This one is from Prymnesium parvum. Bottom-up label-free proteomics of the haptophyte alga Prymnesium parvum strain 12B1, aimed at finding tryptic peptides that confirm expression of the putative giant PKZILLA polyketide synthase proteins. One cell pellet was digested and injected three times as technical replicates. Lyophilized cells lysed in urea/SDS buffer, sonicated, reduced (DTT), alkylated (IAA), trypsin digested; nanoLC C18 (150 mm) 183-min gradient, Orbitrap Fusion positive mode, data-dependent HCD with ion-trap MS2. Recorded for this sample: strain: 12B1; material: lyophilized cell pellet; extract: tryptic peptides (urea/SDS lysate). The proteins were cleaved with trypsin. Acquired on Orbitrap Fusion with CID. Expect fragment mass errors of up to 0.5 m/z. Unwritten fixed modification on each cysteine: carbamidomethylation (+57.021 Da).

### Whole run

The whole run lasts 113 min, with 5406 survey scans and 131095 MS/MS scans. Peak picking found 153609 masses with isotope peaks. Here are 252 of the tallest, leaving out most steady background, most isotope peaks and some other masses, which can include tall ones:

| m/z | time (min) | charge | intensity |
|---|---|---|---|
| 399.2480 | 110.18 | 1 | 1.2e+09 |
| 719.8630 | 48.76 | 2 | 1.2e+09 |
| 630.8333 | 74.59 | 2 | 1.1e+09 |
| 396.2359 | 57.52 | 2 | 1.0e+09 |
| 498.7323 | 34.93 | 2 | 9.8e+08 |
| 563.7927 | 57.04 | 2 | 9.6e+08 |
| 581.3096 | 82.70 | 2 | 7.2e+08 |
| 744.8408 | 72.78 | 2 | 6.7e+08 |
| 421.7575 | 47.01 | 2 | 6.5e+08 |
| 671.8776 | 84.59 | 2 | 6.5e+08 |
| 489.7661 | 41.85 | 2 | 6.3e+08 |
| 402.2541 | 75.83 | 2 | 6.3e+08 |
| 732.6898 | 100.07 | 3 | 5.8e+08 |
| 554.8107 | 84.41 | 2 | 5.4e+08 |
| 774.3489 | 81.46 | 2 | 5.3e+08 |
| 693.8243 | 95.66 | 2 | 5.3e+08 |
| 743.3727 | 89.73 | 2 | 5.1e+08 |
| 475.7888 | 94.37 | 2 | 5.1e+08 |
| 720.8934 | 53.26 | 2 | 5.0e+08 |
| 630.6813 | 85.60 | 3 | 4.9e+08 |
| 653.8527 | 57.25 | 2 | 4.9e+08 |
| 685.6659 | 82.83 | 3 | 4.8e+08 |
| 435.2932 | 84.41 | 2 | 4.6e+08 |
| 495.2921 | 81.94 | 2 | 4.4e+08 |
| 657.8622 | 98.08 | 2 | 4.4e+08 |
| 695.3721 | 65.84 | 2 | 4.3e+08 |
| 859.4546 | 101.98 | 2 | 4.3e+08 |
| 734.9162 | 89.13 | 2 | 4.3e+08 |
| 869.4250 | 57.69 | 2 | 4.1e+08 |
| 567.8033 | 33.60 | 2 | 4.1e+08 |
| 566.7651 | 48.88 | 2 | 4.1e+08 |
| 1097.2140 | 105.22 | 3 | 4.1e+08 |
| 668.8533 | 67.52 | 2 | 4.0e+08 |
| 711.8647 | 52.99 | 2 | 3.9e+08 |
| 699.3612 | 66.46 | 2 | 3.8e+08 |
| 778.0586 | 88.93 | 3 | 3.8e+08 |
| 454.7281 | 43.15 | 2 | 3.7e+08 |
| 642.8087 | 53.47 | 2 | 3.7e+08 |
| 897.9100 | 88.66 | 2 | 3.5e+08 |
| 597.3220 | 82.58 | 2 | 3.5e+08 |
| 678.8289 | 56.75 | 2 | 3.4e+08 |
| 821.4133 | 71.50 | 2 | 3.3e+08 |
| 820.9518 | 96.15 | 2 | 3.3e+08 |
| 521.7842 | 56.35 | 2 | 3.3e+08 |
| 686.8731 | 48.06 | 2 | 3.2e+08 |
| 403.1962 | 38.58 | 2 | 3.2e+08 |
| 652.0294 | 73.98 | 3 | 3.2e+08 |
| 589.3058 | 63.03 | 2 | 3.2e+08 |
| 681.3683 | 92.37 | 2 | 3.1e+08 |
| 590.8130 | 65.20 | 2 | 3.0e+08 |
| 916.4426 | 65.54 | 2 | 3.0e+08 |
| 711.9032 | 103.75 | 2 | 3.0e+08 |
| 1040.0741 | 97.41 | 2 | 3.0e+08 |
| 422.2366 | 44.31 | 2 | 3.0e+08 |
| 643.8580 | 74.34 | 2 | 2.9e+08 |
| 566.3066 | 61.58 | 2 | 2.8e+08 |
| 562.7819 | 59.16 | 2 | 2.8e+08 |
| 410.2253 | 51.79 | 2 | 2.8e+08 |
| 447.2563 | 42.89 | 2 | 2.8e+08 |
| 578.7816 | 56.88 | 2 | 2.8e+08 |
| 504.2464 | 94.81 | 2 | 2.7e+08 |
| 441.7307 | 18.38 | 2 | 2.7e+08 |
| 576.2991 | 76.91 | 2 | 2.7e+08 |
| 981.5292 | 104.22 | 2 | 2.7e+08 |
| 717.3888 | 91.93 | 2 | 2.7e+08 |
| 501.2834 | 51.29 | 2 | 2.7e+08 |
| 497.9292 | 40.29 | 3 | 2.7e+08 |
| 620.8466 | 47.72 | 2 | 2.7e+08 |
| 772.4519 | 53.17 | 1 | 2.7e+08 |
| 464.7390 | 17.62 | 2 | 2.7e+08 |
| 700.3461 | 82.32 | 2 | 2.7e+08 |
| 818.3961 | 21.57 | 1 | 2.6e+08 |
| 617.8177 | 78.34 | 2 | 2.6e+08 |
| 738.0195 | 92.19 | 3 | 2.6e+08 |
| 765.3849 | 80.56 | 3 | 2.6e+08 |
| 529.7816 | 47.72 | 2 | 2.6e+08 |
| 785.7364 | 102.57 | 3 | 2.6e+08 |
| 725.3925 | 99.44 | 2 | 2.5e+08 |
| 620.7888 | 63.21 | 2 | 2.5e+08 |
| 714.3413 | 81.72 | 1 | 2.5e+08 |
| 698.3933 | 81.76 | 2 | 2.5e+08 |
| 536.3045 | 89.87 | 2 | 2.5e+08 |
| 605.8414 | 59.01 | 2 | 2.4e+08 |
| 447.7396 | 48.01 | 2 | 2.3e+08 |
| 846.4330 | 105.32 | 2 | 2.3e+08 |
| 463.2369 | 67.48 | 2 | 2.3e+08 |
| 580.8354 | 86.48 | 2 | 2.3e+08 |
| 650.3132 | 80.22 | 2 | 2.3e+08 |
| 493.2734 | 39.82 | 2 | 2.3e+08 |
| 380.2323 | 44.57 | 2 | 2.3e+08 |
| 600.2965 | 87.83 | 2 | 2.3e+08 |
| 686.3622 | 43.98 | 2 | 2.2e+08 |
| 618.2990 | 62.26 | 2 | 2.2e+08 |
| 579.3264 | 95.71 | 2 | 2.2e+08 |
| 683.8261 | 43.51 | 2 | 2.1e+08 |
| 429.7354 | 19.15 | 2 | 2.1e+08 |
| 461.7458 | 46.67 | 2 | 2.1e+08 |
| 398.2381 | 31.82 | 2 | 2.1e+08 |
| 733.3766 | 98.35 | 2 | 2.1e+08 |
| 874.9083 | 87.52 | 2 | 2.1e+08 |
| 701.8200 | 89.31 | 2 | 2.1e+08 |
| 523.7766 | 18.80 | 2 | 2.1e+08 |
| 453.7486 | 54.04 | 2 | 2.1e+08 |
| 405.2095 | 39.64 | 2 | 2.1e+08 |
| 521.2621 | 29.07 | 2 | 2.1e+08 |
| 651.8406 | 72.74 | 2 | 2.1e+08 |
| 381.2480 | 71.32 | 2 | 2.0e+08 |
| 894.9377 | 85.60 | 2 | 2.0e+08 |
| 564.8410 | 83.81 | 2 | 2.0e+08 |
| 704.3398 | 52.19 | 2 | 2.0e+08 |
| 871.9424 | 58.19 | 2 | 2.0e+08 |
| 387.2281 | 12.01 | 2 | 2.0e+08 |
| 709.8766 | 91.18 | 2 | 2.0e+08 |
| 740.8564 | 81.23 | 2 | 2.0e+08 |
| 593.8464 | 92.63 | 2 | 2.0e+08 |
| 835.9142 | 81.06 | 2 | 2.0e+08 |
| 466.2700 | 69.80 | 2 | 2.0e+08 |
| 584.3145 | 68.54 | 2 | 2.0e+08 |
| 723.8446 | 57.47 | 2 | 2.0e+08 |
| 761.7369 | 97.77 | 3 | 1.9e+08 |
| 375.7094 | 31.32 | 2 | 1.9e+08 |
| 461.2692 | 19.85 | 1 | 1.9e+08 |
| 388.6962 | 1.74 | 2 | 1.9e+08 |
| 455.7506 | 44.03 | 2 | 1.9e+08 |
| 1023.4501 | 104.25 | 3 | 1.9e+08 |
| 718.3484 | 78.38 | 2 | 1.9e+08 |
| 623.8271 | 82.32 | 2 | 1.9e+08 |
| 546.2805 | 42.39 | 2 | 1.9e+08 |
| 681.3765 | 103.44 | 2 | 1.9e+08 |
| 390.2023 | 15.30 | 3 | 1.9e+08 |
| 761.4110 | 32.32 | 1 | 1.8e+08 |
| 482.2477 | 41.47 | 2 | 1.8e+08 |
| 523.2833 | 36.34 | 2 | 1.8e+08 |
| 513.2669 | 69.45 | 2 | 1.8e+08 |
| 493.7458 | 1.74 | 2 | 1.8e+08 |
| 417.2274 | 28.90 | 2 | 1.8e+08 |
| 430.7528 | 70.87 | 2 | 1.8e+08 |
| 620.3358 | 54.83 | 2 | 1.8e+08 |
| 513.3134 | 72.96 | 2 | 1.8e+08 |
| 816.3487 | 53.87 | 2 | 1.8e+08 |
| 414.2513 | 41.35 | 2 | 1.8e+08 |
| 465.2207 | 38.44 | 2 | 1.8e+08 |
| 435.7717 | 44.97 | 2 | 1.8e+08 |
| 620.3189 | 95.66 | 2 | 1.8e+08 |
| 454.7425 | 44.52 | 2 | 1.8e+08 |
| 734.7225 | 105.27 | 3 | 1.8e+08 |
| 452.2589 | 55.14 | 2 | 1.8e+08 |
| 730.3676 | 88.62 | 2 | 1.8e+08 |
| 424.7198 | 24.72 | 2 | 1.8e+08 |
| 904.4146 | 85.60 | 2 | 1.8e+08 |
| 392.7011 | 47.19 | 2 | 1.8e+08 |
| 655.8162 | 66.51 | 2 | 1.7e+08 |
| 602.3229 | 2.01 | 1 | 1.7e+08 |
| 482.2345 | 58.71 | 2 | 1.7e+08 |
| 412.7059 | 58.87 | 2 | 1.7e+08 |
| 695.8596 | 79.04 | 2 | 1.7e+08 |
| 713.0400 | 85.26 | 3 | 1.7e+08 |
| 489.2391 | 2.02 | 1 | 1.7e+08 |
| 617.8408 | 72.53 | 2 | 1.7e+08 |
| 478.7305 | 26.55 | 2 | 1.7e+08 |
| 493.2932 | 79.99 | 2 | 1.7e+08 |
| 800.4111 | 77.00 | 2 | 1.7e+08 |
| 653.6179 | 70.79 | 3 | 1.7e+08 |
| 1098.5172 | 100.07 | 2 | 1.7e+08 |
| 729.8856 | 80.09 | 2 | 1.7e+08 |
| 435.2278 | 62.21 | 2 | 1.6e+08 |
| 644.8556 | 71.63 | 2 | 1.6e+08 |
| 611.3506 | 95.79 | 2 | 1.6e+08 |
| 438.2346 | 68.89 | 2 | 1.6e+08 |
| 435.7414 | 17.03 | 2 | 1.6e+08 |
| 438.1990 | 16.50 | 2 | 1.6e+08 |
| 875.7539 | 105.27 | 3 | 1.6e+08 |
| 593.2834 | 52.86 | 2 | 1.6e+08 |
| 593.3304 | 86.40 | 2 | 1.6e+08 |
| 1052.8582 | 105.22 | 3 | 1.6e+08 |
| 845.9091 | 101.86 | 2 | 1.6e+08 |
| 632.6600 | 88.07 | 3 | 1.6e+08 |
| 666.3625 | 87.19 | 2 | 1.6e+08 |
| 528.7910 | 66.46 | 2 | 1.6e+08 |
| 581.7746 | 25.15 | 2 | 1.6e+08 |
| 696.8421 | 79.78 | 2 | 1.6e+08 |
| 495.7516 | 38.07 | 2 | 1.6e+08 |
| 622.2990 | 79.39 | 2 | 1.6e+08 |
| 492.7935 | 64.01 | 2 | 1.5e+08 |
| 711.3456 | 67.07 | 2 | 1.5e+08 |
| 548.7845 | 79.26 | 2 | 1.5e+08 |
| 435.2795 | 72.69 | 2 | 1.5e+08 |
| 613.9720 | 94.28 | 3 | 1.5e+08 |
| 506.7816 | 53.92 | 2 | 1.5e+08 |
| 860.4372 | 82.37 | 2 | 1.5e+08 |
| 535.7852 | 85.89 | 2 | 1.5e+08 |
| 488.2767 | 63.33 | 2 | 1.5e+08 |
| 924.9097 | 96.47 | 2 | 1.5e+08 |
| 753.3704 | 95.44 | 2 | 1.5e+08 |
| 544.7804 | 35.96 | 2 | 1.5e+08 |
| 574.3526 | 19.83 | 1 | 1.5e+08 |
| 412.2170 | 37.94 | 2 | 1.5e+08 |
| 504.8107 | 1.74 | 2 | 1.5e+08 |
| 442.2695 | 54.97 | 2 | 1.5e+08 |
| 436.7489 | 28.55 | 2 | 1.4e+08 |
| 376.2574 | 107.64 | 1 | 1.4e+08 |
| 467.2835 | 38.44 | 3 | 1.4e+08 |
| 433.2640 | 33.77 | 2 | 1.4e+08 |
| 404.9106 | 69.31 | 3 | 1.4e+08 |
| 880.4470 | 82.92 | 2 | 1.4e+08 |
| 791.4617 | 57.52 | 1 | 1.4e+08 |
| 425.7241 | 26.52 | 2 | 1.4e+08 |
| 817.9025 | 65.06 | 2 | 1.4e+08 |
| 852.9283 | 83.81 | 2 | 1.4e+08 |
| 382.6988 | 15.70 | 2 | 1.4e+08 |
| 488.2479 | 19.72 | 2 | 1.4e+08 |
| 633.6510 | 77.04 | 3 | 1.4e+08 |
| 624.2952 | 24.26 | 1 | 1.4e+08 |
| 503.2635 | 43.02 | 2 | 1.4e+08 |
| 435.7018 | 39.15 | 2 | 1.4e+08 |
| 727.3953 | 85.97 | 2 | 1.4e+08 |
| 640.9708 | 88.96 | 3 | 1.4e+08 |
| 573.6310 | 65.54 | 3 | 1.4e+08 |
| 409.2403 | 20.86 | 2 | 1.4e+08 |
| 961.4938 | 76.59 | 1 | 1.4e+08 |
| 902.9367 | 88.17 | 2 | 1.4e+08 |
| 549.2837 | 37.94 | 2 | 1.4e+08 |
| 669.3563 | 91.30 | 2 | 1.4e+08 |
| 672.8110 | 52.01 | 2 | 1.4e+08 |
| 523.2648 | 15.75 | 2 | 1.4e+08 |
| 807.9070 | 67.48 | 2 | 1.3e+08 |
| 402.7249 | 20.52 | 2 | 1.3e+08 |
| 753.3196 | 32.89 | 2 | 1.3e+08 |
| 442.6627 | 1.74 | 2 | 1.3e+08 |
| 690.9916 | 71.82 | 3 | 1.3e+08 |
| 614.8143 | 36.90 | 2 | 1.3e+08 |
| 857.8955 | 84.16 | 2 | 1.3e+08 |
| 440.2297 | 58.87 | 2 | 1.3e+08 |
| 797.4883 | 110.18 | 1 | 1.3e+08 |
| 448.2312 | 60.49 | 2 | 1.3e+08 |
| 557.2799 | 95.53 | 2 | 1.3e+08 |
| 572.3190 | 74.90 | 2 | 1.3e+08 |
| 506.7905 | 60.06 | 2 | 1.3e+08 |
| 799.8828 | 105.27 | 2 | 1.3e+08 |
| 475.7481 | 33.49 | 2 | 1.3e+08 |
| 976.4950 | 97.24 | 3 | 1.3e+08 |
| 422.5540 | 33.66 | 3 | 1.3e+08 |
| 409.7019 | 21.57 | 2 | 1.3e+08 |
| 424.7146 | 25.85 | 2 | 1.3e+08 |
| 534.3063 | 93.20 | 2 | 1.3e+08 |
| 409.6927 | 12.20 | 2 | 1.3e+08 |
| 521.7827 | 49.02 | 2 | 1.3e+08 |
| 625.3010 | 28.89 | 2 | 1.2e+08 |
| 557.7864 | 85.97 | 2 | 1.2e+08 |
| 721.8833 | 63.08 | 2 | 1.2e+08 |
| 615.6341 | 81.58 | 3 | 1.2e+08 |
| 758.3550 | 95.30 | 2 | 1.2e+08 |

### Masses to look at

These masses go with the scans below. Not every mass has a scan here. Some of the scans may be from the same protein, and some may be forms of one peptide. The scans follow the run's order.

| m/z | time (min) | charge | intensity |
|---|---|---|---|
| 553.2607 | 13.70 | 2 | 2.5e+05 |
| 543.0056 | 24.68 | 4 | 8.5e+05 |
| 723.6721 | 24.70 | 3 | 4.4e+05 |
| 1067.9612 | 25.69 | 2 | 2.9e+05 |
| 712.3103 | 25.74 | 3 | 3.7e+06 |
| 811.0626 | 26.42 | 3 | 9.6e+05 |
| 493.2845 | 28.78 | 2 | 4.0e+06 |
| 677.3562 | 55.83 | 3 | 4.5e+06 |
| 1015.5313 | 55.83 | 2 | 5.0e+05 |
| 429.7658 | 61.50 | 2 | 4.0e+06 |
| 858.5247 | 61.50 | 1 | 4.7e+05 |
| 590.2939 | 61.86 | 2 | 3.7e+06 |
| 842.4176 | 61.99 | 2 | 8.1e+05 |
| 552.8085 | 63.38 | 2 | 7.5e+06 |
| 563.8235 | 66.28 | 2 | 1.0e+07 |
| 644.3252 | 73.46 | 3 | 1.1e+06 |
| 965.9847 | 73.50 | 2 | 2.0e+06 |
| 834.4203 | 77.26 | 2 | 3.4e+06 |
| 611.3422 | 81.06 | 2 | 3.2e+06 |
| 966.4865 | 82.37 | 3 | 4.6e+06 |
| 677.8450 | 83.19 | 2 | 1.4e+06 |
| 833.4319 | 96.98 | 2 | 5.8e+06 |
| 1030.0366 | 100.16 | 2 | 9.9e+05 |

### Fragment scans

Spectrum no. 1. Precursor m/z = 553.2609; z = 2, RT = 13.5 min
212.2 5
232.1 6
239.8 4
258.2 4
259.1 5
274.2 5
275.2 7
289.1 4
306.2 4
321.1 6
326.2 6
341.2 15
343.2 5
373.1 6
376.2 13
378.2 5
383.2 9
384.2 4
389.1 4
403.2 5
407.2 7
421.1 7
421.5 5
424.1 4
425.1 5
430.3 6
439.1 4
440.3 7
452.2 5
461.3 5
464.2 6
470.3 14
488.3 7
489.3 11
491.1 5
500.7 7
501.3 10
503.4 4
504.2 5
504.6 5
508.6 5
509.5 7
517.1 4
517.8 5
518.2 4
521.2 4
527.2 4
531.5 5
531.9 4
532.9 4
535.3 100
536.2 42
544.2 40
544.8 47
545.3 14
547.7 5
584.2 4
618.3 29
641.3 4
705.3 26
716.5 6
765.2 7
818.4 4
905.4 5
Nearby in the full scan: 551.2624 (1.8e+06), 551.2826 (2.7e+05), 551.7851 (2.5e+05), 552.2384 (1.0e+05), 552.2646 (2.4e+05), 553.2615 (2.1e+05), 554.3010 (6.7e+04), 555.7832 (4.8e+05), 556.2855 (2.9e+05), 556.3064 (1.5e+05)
Assignment: EASLSGGGASNR (almost certain)
From: PH domain-containing protein (AB1Y20_021500, A0AB34JIW0)
Fragment matches: 373.1 [a4]; 376.2 [y3]; 383.2 [b4-H2O]; 430.3 [y4-NH3]; 470.3 [b5-H2O]; 488.3 [b5]; 504.2 [y5]; 544.2 [precursor-H2O++]; 584.2 [b7-H2O]; 618.3 [y7]; 641.3 [b8-H2O]; 705.3 [y8]; 818.4 [y9]; 905.4 [y10]

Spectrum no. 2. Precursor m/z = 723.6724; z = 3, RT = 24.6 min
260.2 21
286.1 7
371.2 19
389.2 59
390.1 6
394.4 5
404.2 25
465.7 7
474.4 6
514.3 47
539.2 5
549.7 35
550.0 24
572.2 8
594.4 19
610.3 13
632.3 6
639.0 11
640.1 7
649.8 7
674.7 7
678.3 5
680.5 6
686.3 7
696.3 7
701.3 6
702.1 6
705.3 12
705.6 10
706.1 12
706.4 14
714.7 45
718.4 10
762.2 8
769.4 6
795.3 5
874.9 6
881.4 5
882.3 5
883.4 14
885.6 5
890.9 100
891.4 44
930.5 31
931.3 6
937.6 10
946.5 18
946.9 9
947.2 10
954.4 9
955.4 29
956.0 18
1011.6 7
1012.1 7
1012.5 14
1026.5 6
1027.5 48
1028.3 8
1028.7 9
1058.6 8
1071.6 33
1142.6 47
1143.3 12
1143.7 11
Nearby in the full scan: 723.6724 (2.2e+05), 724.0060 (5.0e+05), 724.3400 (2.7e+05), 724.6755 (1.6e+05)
Assignment: MKEPEQQAEAPPAKDDAADK (almost certain)
From: Sec-independent protein translocase protein TatA (AB1Y20_010204, A0AB34K7A9)
Fragment matches: 260.2 [b2 or y5++]; 371.2 [b3-H2O]; 389.2 [b3]; 390.1 [b3 M+1]; 404.2 [y4]; 514.3 [y10++]; 549.7 [y11++]; 572.2 [b10++]; 594.4 [y17+++]; 649.8 [y13++]; 762.2 [y7]; 883.4 [b16++]; 890.9 [y17++]; 930.5 [y9]; 931.3 [y9 M+1]; 946.9 [y18-NH3++ or y18-H2O++]; 954.4 [b18++]; 955.4 [y18++]; 1012.5 [b19++]; 1027.5 [y10]; 1071.6 [b9]; 1142.6 [b10]

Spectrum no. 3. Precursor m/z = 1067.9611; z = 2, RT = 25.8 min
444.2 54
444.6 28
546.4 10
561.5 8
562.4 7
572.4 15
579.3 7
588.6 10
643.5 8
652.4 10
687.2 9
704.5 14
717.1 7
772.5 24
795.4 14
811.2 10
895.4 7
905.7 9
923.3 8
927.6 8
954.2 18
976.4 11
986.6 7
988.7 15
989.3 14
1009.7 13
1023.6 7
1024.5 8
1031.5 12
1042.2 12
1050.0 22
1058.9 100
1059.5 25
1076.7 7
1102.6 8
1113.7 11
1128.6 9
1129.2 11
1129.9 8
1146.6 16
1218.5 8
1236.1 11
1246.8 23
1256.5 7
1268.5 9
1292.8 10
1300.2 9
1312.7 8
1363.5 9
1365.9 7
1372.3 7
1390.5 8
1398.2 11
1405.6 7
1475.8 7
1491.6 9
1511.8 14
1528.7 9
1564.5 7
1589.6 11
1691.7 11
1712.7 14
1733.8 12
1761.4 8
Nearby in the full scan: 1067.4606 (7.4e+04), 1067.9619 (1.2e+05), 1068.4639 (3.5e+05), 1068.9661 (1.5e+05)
Assignment: EATEDNEAEASSEEAKPAEK (highly likely)
From: Membrane insertase YidC/Oxa/ALB C-terminal domain-containing protein (AB1Y20_006672, A0AB34IZI5)
Fragment matches: 444.2 [y4]; 572.4 [y5]; 643.5 [y6]; 772.5 [y7]; 795.4 [y15++]; 988.7 [y9]; 989.3 [b9]; 1058.9 [precursor-H2O++]; 1128.6 [y11-H2O]; 1146.6 [y11]; 1363.5 [b13]; 1475.8 [y14]; 1589.6 [y15]; 1691.7 [b16]

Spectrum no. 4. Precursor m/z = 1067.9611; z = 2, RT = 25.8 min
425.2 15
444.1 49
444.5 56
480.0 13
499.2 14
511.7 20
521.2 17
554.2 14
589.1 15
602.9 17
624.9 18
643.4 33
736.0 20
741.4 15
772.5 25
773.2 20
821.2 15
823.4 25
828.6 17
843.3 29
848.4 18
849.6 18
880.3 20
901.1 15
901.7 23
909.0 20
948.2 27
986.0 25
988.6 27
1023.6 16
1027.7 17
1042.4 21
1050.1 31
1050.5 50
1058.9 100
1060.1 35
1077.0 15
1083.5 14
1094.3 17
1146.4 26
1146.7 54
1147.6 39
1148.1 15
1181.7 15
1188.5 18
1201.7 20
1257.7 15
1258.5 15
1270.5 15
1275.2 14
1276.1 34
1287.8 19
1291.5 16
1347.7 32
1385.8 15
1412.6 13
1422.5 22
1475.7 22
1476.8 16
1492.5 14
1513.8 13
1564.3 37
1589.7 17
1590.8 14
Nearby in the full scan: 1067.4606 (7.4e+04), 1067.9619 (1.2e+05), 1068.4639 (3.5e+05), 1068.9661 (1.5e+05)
Same precursor as scan 3 and at about the same time. Shared peaks include that scan's y4, y6, y7, y9, y11, y14 and y15.
Assignment: EATEDNEAEASSEEAKPAEK (almost certain)
From: Membrane insertase YidC/Oxa/ALB C-terminal domain-containing protein (AB1Y20_006672, A0AB34IZI5)
Fragment matches: 444.5 [y4]; 643.4 [y6]; 772.5 [y7]; 843.3 [b8-NH3]; 901.7 [y8]; 988.6 [y9]; 1042.4 [b10-H2O]; 1058.9 [precursor-H2O++]; 1146.7 [y11]; 1147.6 [y11 M+1]; 1257.7 [y12-H2O]; 1475.7 [y14]; 1476.8 [y14 M+1]; 1492.5 [b14]; 1589.7 [y15]; 1590.8 [y15 M+1]

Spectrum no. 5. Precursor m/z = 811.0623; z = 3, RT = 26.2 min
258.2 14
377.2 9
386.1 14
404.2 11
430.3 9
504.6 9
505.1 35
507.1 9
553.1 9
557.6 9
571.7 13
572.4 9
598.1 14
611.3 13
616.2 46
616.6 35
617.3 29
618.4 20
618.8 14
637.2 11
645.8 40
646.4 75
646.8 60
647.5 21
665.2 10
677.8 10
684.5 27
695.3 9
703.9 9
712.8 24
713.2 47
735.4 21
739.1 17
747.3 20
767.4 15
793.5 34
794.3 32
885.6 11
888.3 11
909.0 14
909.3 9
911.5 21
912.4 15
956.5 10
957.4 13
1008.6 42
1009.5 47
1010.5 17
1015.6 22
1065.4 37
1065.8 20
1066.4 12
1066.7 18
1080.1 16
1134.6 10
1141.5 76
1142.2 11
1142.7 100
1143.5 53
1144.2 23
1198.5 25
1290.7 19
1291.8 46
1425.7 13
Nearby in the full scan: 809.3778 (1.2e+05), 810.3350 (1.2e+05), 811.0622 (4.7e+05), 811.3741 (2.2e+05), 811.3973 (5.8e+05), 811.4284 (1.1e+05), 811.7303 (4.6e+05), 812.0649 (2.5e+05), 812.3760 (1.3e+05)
Assignment: KKEEGGGAGAAGGAPQGPPPTPDEQK (almost certain)
From: PH domain-containing protein (AB1Y20_016544, A0AB34IDU8)
Fragment matches: 258.2 [b4++ or y2-NH3]; 386.1 [b3 or y3-H2O]; 404.2 [y3]; 505.1 [y9++]; 571.7 [b14++]; 572.4 [b5 or b20+++]; 616.2 [y5]; 645.8 [y12++]; 712.8 [b17++]; 885.6 [b10]; 911.5 [y8]; 912.4 [y8 M+1]; 956.5 [b11]; 957.4 [b22++]; 1008.6 [y9]; 1065.4 [y10]; 1141.5 [b14]; 1290.7 [y12]

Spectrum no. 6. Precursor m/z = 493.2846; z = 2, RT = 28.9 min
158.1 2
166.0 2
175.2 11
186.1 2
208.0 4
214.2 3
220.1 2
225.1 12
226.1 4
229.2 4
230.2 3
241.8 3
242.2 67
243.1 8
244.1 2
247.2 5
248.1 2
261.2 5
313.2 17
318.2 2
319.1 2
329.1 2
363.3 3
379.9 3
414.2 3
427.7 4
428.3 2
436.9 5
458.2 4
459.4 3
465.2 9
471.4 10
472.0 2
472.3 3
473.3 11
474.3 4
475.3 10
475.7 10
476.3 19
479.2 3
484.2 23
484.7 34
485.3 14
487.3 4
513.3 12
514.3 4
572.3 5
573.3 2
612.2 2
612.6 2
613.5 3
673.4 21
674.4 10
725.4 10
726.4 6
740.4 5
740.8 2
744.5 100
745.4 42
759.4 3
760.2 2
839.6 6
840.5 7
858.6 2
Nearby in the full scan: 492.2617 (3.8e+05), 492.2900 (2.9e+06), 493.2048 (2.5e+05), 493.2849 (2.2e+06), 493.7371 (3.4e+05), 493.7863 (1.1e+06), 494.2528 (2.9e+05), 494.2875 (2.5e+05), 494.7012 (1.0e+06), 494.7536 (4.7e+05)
Assignment: LQATTPAGVK (almost certain)
From: PH domain-containing protein (AB1Y20_016544, A0AB34IDU8)
Fragment matches: 214.2 [a2]; 225.1 [b2-NH3]; 229.2 [y2-NH3]; 242.2 [b2]; 313.2 [b3]; 414.2 [b4]; 471.4 [y5]; 484.7 [precursor-H2O++]; 487.3 [a5]; 572.3 [y6]; 573.3 [y6 M+1]; 673.4 [y7]; 674.4 [y7 M+1]; 740.4 [b8]; 744.5 [y8]; 745.4 [y8 M+1]; 839.6 [b9]

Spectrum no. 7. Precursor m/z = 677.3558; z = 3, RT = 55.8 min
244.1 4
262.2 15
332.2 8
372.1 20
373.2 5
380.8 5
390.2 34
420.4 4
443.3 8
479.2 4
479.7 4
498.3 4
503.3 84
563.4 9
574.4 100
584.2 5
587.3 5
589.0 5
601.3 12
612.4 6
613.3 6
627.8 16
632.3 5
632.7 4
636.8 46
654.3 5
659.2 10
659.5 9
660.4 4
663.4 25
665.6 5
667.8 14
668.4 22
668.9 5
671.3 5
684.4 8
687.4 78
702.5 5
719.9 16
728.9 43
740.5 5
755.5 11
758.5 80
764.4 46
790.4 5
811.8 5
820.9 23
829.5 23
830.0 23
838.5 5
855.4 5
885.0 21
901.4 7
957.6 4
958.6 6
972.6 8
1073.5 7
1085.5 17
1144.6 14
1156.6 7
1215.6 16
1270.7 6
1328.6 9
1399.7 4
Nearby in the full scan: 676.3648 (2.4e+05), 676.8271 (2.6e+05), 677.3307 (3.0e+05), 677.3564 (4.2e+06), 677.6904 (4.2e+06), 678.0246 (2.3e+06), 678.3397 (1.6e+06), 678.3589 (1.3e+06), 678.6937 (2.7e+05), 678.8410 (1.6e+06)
Assignment: GGEKPPPPPTDQAAIAIQSR (almost certain)
From: PH domain-containing protein (AB1Y20_016544, A0AB34IDU8)
Fragment matches: 262.2 [y2]; 332.2 [b7++]; 372.1 [b4 or y3-H2O]; 380.8 [b8++]; 390.2 [y3]; 503.3 [y4]; 574.4 [y5]; 587.3 [y11++]; 601.3 [b12++]; 627.8 [b13-H2O++]; 636.8 [b13++]; 663.4 [b7]; 684.4 [y13++]; 687.4 [y6]; 719.9 [b15-H2O++]; 728.9 [b15++]; 740.5 [y7-H2O]; 755.5 [b16-H2O++]; 758.5 [y7]; 764.4 [b16++]; 820.9 [b17++ or y16-H2O++]; 829.5 [y8]; 830.0 [y16++]; 885.0 [b18++ or y17-H2O++]; 957.6 [y9]; 1073.5 [b11]; 1156.6 [y11-NH3]; 1270.7 [y12]

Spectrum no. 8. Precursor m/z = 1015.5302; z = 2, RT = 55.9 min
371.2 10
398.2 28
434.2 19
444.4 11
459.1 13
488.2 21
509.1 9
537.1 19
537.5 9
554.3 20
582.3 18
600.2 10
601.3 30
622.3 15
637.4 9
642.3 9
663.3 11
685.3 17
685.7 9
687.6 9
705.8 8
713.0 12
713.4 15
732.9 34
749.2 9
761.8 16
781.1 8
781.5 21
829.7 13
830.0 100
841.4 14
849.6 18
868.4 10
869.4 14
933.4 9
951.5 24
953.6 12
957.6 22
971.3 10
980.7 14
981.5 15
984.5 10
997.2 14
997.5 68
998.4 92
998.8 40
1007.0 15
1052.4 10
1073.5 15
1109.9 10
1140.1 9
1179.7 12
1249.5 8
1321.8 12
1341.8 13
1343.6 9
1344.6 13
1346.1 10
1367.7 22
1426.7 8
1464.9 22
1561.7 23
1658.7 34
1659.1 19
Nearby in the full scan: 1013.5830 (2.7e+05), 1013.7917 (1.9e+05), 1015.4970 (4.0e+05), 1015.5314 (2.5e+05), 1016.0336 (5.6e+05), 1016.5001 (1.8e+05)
The same neutral mass as scan 7, at another charge and at about the same time. The peaks in common include scan 7's b7, b11, b12++, y6, y8, y9 and y16++.
Assignment: GGEKPPPPPTDQAAIAIQSR (highly likely)
From: PH domain-containing protein (AB1Y20_016544, A0AB34IDU8)
Fragment matches: 601.3 [b12++]; 663.3 [b7]; 687.6 [y6]; 732.9 [y14++]; 781.5 [y15++]; 829.7 [y8]; 830.0 [y16++]; 957.6 [y9]; 1073.5 [b11]; 1343.6 [b14]; 1367.7 [y13]; 1464.9 [y14]; 1561.7 [y15]; 1658.7 [y16]

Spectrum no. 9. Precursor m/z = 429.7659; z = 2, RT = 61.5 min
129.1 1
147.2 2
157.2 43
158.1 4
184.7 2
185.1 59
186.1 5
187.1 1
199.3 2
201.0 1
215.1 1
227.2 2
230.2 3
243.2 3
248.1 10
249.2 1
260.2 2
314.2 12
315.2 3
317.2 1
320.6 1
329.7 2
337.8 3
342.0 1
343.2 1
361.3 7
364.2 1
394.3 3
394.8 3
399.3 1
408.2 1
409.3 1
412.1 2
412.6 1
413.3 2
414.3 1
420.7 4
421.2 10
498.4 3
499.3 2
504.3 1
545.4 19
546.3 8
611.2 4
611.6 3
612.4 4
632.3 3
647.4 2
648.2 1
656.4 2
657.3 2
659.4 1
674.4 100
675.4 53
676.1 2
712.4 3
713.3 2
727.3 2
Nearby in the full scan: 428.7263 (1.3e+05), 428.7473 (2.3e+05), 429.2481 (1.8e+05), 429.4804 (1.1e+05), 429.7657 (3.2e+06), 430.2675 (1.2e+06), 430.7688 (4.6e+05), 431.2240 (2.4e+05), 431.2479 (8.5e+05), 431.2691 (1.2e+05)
Assignment: ALELAITK (almost certain)
From: PH domain-containing protein (AB1Y20_016544, A0AB34IDU8)
Fragment matches: 147.2 [y1]; 157.2 [a2]; 185.1 [b2]; 230.2 [y2-H2O]; 248.1 [y2]; 314.2 [b3]; 337.8 [y6++]; 361.3 [y3]; 394.3 [y7++]; 420.7 [precursor-H2O++]; 498.4 [b5]; 545.4 [y5]; 546.3 [y5 M+1]; 656.4 [y6-H2O]; 674.4 [y6]; 675.4 [y6 M+1]; 712.4 [b7]; 713.3 [b7 M+1]

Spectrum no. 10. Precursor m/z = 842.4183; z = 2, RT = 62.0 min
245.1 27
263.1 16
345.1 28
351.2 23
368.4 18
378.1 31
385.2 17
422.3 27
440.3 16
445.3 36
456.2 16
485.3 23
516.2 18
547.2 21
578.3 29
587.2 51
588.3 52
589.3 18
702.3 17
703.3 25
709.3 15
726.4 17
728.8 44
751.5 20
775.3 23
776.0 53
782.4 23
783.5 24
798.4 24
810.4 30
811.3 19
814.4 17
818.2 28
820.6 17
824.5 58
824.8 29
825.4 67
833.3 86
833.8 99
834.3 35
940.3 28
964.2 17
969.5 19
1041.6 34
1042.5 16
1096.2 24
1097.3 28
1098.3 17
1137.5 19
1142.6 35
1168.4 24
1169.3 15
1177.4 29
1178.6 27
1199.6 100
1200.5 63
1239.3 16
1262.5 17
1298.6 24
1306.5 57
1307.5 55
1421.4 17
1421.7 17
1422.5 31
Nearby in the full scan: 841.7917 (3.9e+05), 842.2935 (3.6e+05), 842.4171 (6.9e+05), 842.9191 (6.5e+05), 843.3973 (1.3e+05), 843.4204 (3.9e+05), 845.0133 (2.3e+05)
Assignment: LNTGVGTTTGGM[Oxidation]GVAFGK (almost certain)
From: Uncharacterized protein (AB1Y20_007018, A0AB34J041)
Fragment matches: 351.2 [y3]; 368.4 [b4-H2O]; 422.3 [y4]; 485.3 [b5]; 578.3 [y6]; 726.4 [b8-H2O]; 728.8 [y16++]; 782.4 [y8]; 833.8 [precursor-H2O++]; 940.3 [y10]; 1041.6 [y11]; 1042.5 [y11 M+1]; 1142.6 [y12]; 1199.6 [y13]; 1200.5 [y13 M+1]; 1262.5 [b14]; 1298.6 [y14]

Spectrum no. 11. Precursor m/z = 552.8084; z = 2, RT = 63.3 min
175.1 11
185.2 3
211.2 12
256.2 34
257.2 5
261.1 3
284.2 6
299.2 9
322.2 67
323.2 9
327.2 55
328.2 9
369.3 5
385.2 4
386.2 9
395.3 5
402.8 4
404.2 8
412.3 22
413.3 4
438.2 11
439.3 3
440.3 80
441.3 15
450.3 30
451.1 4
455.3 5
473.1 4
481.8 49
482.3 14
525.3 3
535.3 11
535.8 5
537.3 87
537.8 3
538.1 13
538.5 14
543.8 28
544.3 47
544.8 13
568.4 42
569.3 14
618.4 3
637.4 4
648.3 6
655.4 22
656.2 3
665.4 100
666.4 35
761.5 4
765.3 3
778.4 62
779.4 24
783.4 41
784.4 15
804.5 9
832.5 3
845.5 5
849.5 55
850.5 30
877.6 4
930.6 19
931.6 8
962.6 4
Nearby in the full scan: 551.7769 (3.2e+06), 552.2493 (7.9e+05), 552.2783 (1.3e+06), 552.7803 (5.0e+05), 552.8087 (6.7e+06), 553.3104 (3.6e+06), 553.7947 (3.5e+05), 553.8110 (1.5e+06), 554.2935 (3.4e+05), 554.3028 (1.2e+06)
Assignment: AAIALQSQFR (almost certain)
From: PH domain-containing protein (AB1Y20_016544, A0AB34IDU8)
Fragment matches: 175.1 [y1]; 256.2 [b3]; 299.2 [a4]; 322.2 [y2]; 327.2 [b4]; 412.3 [a5]; 440.3 [b5]; 441.3 [b5 M+1]; 450.3 [y3]; 451.1 [y3 M+1]; 481.8 [y8++]; 537.3 [y4]; 544.3 [precursor-H2O++]; 568.4 [b6]; 569.3 [b6 M+1]; 637.4 [b7-H2O]; 648.3 [y5-NH3]; 655.4 [b7]; 656.2 [b7 M+1]; 665.4 [y5]; 666.4 [y5 M+1]; 761.5 [y6-NH3]; 778.4 [y6]; 779.4 [y6 M+1]; 783.4 [b8]; 784.4 [b8 M+1]; 832.5 [y7-NH3]; 849.5 [y7]; 850.5 [y7 M+1]; 930.6 [b9]; 931.6 [b9 M+1]; 962.6 [y8]

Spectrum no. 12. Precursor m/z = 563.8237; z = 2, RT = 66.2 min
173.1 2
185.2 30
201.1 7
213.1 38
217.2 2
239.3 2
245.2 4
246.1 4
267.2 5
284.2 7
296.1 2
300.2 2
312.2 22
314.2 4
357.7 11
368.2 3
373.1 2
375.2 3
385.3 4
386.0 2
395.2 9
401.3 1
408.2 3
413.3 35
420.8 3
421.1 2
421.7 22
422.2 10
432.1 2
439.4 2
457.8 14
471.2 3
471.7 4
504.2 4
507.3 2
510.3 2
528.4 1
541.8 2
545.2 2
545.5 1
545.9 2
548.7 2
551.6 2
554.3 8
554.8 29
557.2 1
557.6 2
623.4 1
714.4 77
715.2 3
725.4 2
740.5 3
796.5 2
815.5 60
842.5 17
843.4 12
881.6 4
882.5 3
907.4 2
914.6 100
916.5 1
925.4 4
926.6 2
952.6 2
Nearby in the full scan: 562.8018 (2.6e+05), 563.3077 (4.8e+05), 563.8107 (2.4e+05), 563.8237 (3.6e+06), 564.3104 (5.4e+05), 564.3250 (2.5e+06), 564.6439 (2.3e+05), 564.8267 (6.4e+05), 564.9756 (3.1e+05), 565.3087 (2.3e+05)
Assignment: LVVTPLEEAR (almost certain)
From: PH domain-containing protein (AB1Y20_016544, A0AB34IDU8)
Fragment matches: 185.2 [a2]; 213.1 [b2]; 246.1 [y2]; 284.2 [a3]; 312.2 [b3]; 357.7 [y6++]; 375.2 [y3]; 385.3 [a4]; 395.2 [b4-H2O]; 408.2 [y7++]; 413.3 [b4]; 457.8 [y8++]; 504.2 [y4]; 507.3 [y9++]; 554.8 [precursor-H2O++]; 714.4 [y6]; 715.2 [y6 M+1]; 815.5 [y7]; 881.6 [b8]; 882.5 [b8 M+1]; 914.6 [y8]

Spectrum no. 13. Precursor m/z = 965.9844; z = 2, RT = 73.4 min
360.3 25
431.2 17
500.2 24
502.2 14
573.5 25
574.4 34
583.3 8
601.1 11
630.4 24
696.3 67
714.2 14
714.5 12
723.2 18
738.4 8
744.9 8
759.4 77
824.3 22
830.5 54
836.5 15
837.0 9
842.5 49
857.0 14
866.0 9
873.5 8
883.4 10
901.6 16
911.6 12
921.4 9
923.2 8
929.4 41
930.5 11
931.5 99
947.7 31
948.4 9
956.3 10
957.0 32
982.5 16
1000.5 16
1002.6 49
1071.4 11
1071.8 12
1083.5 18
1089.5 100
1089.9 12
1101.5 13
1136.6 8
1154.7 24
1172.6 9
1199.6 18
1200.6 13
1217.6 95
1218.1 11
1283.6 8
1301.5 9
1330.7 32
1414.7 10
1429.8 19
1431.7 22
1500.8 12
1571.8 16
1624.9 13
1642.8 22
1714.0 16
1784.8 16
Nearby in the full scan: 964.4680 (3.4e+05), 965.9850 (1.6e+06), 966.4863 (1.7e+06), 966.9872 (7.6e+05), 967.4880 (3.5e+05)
Assignment: AEVEATLQSATAEQAAAAAK (almost certain)
From: PH domain-containing protein (AB1Y20_016544, A0AB34IDU8)
Fragment matches: 360.3 [y4]; 431.2 [y5]; 500.2 [b5]; 502.2 [y6]; 583.3 [b6-H2O]; 601.1 [b6]; 630.4 [y7]; 696.3 [b7-H2O]; 714.2 [b7]; 759.4 [y8]; 824.3 [b8-H2O]; 830.5 [y9]; 842.5 [b8]; 866.0 [y18++]; 901.6 [a9]; 911.6 [b9-H2O]; 929.4 [b9]; 930.5 [b9 M+1]; 931.5 [y10]; 957.0 [precursor-H2O++]; 982.5 [b10-H2O]; 1000.5 [b10]; 1002.6 [y11]; 1083.5 [b11-H2O]; 1089.5 [y12]; 1101.5 [b11]; 1154.7 [b12-H2O]; 1172.6 [b12]; 1199.6 [y13-H2O]; 1200.6 [y13-H2O M+1]; 1217.6 [y13]; 1283.6 [b13-H2O]; 1301.5 [b13]; 1330.7 [y14]; 1414.7 [y15-NH3]; 1429.8 [b14]; 1431.7 [y15]; 1500.8 [b15]; 1571.8 [b16]; 1624.9 [b17-H2O]; 1642.8 [b17]; 1714.0 [b18 or y18-NH3]; 1784.8 [b19]

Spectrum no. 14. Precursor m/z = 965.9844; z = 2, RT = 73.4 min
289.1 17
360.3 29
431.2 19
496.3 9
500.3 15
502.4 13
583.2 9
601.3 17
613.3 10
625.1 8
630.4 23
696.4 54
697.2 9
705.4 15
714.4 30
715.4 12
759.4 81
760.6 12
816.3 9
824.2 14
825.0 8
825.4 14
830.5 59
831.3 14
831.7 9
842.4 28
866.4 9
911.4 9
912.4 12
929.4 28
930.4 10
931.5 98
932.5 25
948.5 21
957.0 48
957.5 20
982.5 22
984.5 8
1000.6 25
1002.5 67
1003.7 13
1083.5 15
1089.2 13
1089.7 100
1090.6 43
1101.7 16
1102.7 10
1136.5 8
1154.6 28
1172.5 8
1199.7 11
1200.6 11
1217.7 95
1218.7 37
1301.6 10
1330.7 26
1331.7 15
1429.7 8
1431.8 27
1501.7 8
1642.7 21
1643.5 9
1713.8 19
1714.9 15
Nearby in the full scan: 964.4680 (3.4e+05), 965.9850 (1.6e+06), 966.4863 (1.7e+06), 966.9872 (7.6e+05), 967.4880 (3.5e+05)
The same precursor as scan 13 and at about the same time. Recurring here: scan 13's y8, y9, y10, y11, y12, y13, y14 and y15.
Assignment: AEVEATLQSATAEQAAAAAK (almost certain)
From: PH domain-containing protein (AB1Y20_016544, A0AB34IDU8)
Fragment matches: 289.1 [y3]; 360.3 [y4]; 431.2 [y5]; 500.3 [b5]; 502.4 [y6]; 583.2 [b6-H2O]; 601.3 [b6]; 613.3 [y7-NH3]; 630.4 [y7]; 696.4 [b7-H2O]; 697.2 [b7-H2O M+1]; 714.4 [b7]; 715.4 [b7 M+1]; 759.4 [y8]; 760.6 [y8 M+1]; 825.4 [b8-NH3]; 830.5 [y9]; 831.3 [y9 M+1]; 842.4 [b8]; 929.4 [b9]; 930.4 [b9 M+1]; 931.5 [y10]; 932.5 [y10 M+1]; 957.0 [precursor-H2O++]; 982.5 [b10-H2O]; 984.5 [y11-H2O]; 1000.6 [b10]; 1002.5 [y11]; 1003.7 [y11 M+1]; 1083.5 [b11-H2O]; 1089.7 [y12]; 1090.6 [y12 M+1]; 1101.7 [b11]; 1102.7 [b11 M+1]; 1154.6 [b12-H2O]; 1172.5 [b12]; 1199.7 [y13-H2O]; 1217.7 [y13]; 1218.7 [y13 M+1]; 1301.6 [b13]; 1330.7 [y14]; 1331.7 [y14 M+1]; 1429.7 [b14]; 1431.8 [y15]; 1642.7 [b17]; 1643.5 [b17 M+1]; 1713.8 [b18]; 1714.9 [b18 M+1]

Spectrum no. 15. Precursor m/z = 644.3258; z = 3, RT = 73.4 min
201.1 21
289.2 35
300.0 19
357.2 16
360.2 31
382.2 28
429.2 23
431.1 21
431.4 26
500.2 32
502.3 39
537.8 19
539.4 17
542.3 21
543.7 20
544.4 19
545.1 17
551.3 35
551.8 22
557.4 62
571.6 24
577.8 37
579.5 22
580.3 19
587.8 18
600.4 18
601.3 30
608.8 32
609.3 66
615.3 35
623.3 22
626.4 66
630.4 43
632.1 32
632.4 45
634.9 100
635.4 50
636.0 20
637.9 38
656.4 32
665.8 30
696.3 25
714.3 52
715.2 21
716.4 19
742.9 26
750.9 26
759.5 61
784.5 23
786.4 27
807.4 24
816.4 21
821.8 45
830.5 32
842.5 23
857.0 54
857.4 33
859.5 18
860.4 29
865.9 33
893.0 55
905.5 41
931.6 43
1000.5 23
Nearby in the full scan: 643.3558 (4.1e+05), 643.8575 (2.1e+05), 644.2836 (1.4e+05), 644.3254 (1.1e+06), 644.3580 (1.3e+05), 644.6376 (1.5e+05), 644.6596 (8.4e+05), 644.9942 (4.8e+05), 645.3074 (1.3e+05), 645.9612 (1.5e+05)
Same neutral mass as scan 13, in a different charge state and at about the same time. Shared peaks include scan 13's y4, y5, y6, y7, y8, y9, y10 and y18++.
Assignment: AEVEATLQSATAEQAAAAAK (almost certain)
From: PH domain-containing protein (AB1Y20_016544, A0AB34IDU8)
Fragment matches: 201.1 [b2]; 289.2 [y3]; 360.2 [y4]; 429.2 [b4]; 431.4 [y5]; 500.2 [b5]; 502.3 [y6]; 542.3 [b11-H2O++]; 551.3 [b11++]; 577.8 [b12-H2O++]; 601.3 [b6]; 609.3 [y13++]; 630.4 [y7]; 665.8 [y14++]; 696.3 [b7-H2O]; 714.3 [b7]; 715.2 [b7 M+1]; 750.9 [b15++]; 759.5 [y8]; 786.4 [b16++]; 807.4 [y17-H2O++]; 816.4 [y17++]; 821.8 [b17++]; 830.5 [y9]; 842.5 [b8]; 857.4 [b18++]; 865.9 [y18++]; 893.0 [b19++]; 931.6 [y10]; 1000.5 [b10]

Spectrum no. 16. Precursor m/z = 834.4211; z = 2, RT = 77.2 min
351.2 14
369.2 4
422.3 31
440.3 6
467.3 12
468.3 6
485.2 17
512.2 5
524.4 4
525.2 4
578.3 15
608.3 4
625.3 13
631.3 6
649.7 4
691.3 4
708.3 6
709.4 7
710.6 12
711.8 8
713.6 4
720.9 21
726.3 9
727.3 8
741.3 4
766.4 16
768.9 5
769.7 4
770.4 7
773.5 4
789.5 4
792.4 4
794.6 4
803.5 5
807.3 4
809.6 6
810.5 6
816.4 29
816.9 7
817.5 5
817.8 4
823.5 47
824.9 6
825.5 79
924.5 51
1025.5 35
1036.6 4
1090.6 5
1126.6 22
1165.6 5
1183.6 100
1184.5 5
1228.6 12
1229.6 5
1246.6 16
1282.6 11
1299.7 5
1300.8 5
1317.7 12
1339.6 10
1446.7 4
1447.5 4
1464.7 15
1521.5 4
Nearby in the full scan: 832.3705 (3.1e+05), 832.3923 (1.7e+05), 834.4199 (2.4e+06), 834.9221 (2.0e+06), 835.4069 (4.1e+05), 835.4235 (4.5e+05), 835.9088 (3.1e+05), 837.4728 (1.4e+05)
Compared with scan 10, the neutral mass is about 15.99 Da lighter. Shared peaks include that scan's b5, y3, y4 and y6. Shifted by that mass: that scan's b14 to 1246.6, y8 to 766.4, y10 to 924.5, y11 to 1025.5, y12 to 1126.6.
Assignment: LNTGVGTTTGGMGVAFGK (almost certain)
From: Uncharacterized protein (AB1Y20_007018, A0AB34J041)
Fragment matches: 351.2 [y3]; 369.2 [b4-NH3]; 422.3 [y4]; 467.3 [b5-H2O]; 485.2 [b5]; 524.4 [b6-H2O]; 525.2 [b6-NH3]; 578.3 [y6]; 625.3 [b7-H2O]; 691.3 [y7-H2O]; 709.4 [y7]; 720.9 [y16++]; 726.3 [b8-H2O]; 766.4 [y8]; 768.9 [y17-H2O++]; 823.5 [y9]; 825.5 [precursor-H2O++]; 924.5 [y10]; 1025.5 [y11]; 1090.6 [b12]; 1126.6 [y12]; 1165.6 [y13-H2O]; 1183.6 [y13]; 1184.5 [y13 M+1]; 1228.6 [b14-H2O]; 1246.6 [b14]; 1282.6 [y14]; 1299.7 [b15-H2O]; 1317.7 [b15]; 1339.6 [y15]; 1446.7 [b16-H2O]; 1464.7 [b16]

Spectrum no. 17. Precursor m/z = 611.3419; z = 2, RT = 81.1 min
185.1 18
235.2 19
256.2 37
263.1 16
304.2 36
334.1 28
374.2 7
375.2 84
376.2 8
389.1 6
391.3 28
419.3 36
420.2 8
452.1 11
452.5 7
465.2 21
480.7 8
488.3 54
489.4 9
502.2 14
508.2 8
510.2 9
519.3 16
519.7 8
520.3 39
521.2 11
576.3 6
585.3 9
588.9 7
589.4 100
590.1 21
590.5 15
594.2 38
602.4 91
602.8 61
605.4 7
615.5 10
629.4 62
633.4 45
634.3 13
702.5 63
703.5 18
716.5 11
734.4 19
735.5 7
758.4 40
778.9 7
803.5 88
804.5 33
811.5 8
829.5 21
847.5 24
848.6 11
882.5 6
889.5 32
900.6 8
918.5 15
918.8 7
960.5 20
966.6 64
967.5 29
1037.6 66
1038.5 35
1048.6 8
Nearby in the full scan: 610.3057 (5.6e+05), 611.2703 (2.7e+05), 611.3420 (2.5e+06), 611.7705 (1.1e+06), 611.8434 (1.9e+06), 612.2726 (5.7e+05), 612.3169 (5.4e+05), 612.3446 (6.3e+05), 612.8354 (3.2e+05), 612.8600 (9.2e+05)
Assignment: ALAYTITLAER (almost certain)
From: PH domain-containing protein (AB1Y20_016544, A0AB34IDU8)
Fragment matches: 185.1 [b2]; 256.2 [b3]; 304.2 [y2]; 375.2 [y3]; 376.2 [y3 M+1]; 391.3 [a4]; 419.3 [b4]; 420.2 [b4 M+1]; 488.3 [y4]; 489.4 [y4 M+1]; 519.3 [y9++]; 520.3 [b5]; 521.2 [b5 M+1]; 589.4 [y5]; 602.4 [precursor-H2O++]; 605.4 [a6]; 633.4 [b6]; 634.3 [b6 M+1]; 702.5 [y6]; 703.5 [y6 M+1]; 716.5 [b7-H2O]; 734.4 [b7]; 735.5 [b7 M+1]; 803.5 [y7]; 804.5 [y7 M+1]; 829.5 [b8-H2O]; 847.5 [b8]; 848.6 [b8 M+1]; 900.6 [b9-H2O]; 918.5 [b9]; 966.6 [y8]; 967.5 [y8 M+1]; 1037.6 [y9]; 1038.5 [y9 M+1]

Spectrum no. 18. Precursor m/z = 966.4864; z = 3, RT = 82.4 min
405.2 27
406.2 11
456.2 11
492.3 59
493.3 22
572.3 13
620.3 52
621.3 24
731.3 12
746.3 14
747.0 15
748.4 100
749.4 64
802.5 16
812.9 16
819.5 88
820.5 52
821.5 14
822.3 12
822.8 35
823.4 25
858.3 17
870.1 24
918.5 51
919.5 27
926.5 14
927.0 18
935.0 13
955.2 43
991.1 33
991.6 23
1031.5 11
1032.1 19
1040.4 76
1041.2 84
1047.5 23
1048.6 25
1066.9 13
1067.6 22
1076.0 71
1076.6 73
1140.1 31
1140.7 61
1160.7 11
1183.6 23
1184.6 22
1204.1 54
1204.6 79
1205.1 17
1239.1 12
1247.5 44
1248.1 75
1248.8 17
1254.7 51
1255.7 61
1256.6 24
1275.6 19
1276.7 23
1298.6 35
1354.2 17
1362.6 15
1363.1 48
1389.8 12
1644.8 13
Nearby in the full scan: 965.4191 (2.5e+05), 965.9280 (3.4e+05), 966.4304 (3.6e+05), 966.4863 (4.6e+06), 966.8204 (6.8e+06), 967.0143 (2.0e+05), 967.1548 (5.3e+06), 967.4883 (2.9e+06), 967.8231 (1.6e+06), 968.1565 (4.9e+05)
Assignment: NVTSIRPSADAAAPSAIDLEVAQQSTER (almost certain)
From: PH domain-containing protein (AB1Y20_016544, A0AB34IDU8)
Fragment matches: 405.2 [y3]; 492.3 [y4]; 493.3 [y4 M+1]; 620.3 [y5]; 621.3 [y5 M+1]; 731.3 [y6-NH3]; 748.4 [y6]; 819.5 [y7]; 820.5 [y7 M+1]; 822.8 [y15++]; 858.3 [y16++]; 918.5 [y8]; 919.5 [y8 M+1]; 926.5 [b9]; 1040.4 [b21++]; 1047.5 [y9]; 1076.0 [b22++]; 1140.1 [b23++]; 1160.7 [y10]; 1183.6 [b12]; 1247.5 [b25++]; 1248.8 [y24++]; 1254.7 [b13]; 1275.6 [y11]; 1362.6 [b27++]

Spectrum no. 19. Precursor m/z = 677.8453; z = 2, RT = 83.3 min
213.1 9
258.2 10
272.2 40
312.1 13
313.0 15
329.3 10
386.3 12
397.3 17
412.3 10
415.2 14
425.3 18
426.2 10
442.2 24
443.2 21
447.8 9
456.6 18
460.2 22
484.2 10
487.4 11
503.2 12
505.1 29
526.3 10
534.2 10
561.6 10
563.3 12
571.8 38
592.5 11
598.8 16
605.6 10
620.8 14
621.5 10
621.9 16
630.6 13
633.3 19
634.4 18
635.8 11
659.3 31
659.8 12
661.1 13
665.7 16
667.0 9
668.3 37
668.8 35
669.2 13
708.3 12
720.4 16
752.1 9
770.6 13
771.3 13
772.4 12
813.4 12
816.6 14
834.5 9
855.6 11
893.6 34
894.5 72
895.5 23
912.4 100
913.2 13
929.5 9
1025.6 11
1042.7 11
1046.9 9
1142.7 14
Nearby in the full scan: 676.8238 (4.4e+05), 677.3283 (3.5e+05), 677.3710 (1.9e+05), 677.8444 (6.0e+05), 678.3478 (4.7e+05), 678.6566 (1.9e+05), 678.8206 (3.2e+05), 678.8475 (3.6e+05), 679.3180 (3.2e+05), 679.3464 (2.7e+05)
Assignment: unassigned

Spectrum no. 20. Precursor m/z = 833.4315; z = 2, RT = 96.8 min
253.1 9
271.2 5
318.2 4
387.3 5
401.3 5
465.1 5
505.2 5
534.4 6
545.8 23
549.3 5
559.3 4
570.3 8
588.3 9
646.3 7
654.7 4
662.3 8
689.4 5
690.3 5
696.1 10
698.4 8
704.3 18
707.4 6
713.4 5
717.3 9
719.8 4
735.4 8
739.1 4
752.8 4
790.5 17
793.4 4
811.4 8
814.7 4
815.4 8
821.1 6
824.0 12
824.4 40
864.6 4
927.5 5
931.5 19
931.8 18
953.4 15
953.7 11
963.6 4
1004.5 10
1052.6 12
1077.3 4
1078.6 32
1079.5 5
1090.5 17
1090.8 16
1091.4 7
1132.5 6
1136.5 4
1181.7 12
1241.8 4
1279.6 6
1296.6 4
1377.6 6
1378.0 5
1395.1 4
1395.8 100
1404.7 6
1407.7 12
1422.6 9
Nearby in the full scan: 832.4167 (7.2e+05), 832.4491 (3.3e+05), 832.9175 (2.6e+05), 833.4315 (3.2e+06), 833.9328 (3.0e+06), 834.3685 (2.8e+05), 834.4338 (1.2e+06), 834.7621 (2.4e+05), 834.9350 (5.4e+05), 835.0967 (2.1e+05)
Assignment: LGQADEVYQQFVLR (almost certain)
From: NAD-dependent epimerase/dehydratase domain-containing protein (AB1Y20_012236, A0AB34IRJ8)
Fragment matches: 387.3 [y3]; 534.4 [y4]; 662.3 [y5]; 713.4 [b7]; 790.5 [y6]; 824.4 [precursor-H2O++]; 953.4 [y7]; 1004.5 [b9]; 1052.6 [y8]; 1132.5 [b10]; 1181.7 [y9]; 1279.6 [b11]; 1296.6 [y10]

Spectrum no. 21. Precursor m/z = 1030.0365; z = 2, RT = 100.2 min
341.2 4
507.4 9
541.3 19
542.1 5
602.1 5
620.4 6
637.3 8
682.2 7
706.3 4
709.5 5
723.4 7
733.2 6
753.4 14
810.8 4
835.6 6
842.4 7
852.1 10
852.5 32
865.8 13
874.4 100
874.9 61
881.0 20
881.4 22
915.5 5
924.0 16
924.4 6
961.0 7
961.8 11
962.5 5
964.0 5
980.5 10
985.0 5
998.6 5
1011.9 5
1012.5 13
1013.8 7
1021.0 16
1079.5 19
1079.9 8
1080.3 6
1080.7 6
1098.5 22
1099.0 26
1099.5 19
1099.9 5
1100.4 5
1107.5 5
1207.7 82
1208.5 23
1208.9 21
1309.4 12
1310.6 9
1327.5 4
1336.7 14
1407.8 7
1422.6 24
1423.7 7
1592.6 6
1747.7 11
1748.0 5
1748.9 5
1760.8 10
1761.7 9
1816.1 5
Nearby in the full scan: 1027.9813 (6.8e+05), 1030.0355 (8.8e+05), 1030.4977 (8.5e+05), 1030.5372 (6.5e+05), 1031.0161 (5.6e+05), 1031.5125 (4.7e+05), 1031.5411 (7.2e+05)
Assignment: LVVPENAEPGM[Oxidation]SLTFTLPK (highly likely)
From: PH domain-containing protein (AB1Y20_016544, A0AB34IDU8)
Fragment matches: 723.4 [b7]; 835.6 [b8-NH3]; 852.5 [b8]; 874.4 [y16++]; 924.0 [y17++]; 1021.0 [precursor-H2O++]; 1207.7 [y11]; 1336.7 [y12]; 1407.8 [y13]; 1747.7 [y16]; 1816.1 [b17]

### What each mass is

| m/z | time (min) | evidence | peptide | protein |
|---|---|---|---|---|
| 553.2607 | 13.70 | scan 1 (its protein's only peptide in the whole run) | EASLSGGGASNR | PH domain-containing protein (A0AB34JIW0) (rests on one peptide) |
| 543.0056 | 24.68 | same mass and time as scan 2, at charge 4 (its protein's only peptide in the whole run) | MKEPEQQAEAPPAKDDAADK | Sec-independent protein translocase protein TatA (A0AB34K7A9) (rests on one peptide) |
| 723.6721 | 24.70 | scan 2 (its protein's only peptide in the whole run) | MKEPEQQAEAPPAKDDAADK | Sec-independent protein translocase protein TatA (A0AB34K7A9) (rests on one peptide) |
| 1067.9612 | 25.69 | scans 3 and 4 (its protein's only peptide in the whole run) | EATEDNEAEASSEEAKPAEK | Membrane insertase YidC/Oxa/ALB C-terminal domain-containing protein (A0AB34IZI5) (rests on one peptide) |
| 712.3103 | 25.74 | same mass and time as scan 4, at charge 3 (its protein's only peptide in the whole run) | EATEDNEAEASSEEAKPAEK | Membrane insertase YidC/Oxa/ALB C-terminal domain-containing protein (A0AB34IZI5) (rests on one peptide) |
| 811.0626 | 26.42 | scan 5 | KKEEGGGAGAAGGAPQGPPPTPDEQK | PH domain-containing protein (A0AB34IDU8) |
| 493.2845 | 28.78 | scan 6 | LQATTPAGVK | PH domain-containing protein (A0AB34IDU8) |
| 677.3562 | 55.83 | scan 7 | GGEKPPPPPTDQAAIAIQSR | PH domain-containing protein (A0AB34IDU8) |
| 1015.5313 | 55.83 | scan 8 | GGEKPPPPPTDQAAIAIQSR | PH domain-containing protein (A0AB34IDU8) |
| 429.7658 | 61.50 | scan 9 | ALELAITK | PH domain-containing protein (A0AB34IDU8) |
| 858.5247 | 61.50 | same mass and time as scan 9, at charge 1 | ALELAITK | PH domain-containing protein (A0AB34IDU8) |
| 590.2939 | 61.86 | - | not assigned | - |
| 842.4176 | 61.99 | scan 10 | LNTGVGTTTGGM[Oxidation]GVAFGK | Uncharacterized protein (A0AB34J041) |
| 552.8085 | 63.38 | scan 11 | AAIALQSQFR | PH domain-containing protein (A0AB34IDU8) |
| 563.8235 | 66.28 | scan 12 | LVVTPLEEAR | PH domain-containing protein (A0AB34IDU8) |
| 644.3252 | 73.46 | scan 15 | AEVEATLQSATAEQAAAAAK | PH domain-containing protein (A0AB34IDU8) |
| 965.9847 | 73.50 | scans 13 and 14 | AEVEATLQSATAEQAAAAAK | PH domain-containing protein (A0AB34IDU8) |
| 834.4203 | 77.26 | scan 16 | LNTGVGTTTGGMGVAFGK | Uncharacterized protein (A0AB34J041) |
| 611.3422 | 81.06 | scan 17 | ALAYTITLAER | PH domain-containing protein (A0AB34IDU8) |
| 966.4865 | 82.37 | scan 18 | NVTSIRPSADAAAPSAIDLEVAQQSTER | PH domain-containing protein (A0AB34IDU8) |
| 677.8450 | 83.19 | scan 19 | not assigned | - |
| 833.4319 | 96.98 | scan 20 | LGQADEVYQQFVLR | NAD-dependent epimerase/dehydratase domain-containing protein (A0AB34IRJ8) |
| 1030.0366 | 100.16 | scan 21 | LVVPENAEPGM[Oxidation]SLTFTLPK | PH domain-containing protein (A0AB34IDU8) |

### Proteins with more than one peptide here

- Scans 5, 6, 7, 8, 9, 11, 12, 13, 14, 15, 17, 18 and 21: 10 peptides of PH domain-containing protein (AB1Y20_016544, A0AB34IDU8). These scans cover residues 53-80, 220-229, 232-270, 278-313, 390-399, 478-488, 496-515 and 575-582 of its 681 residues.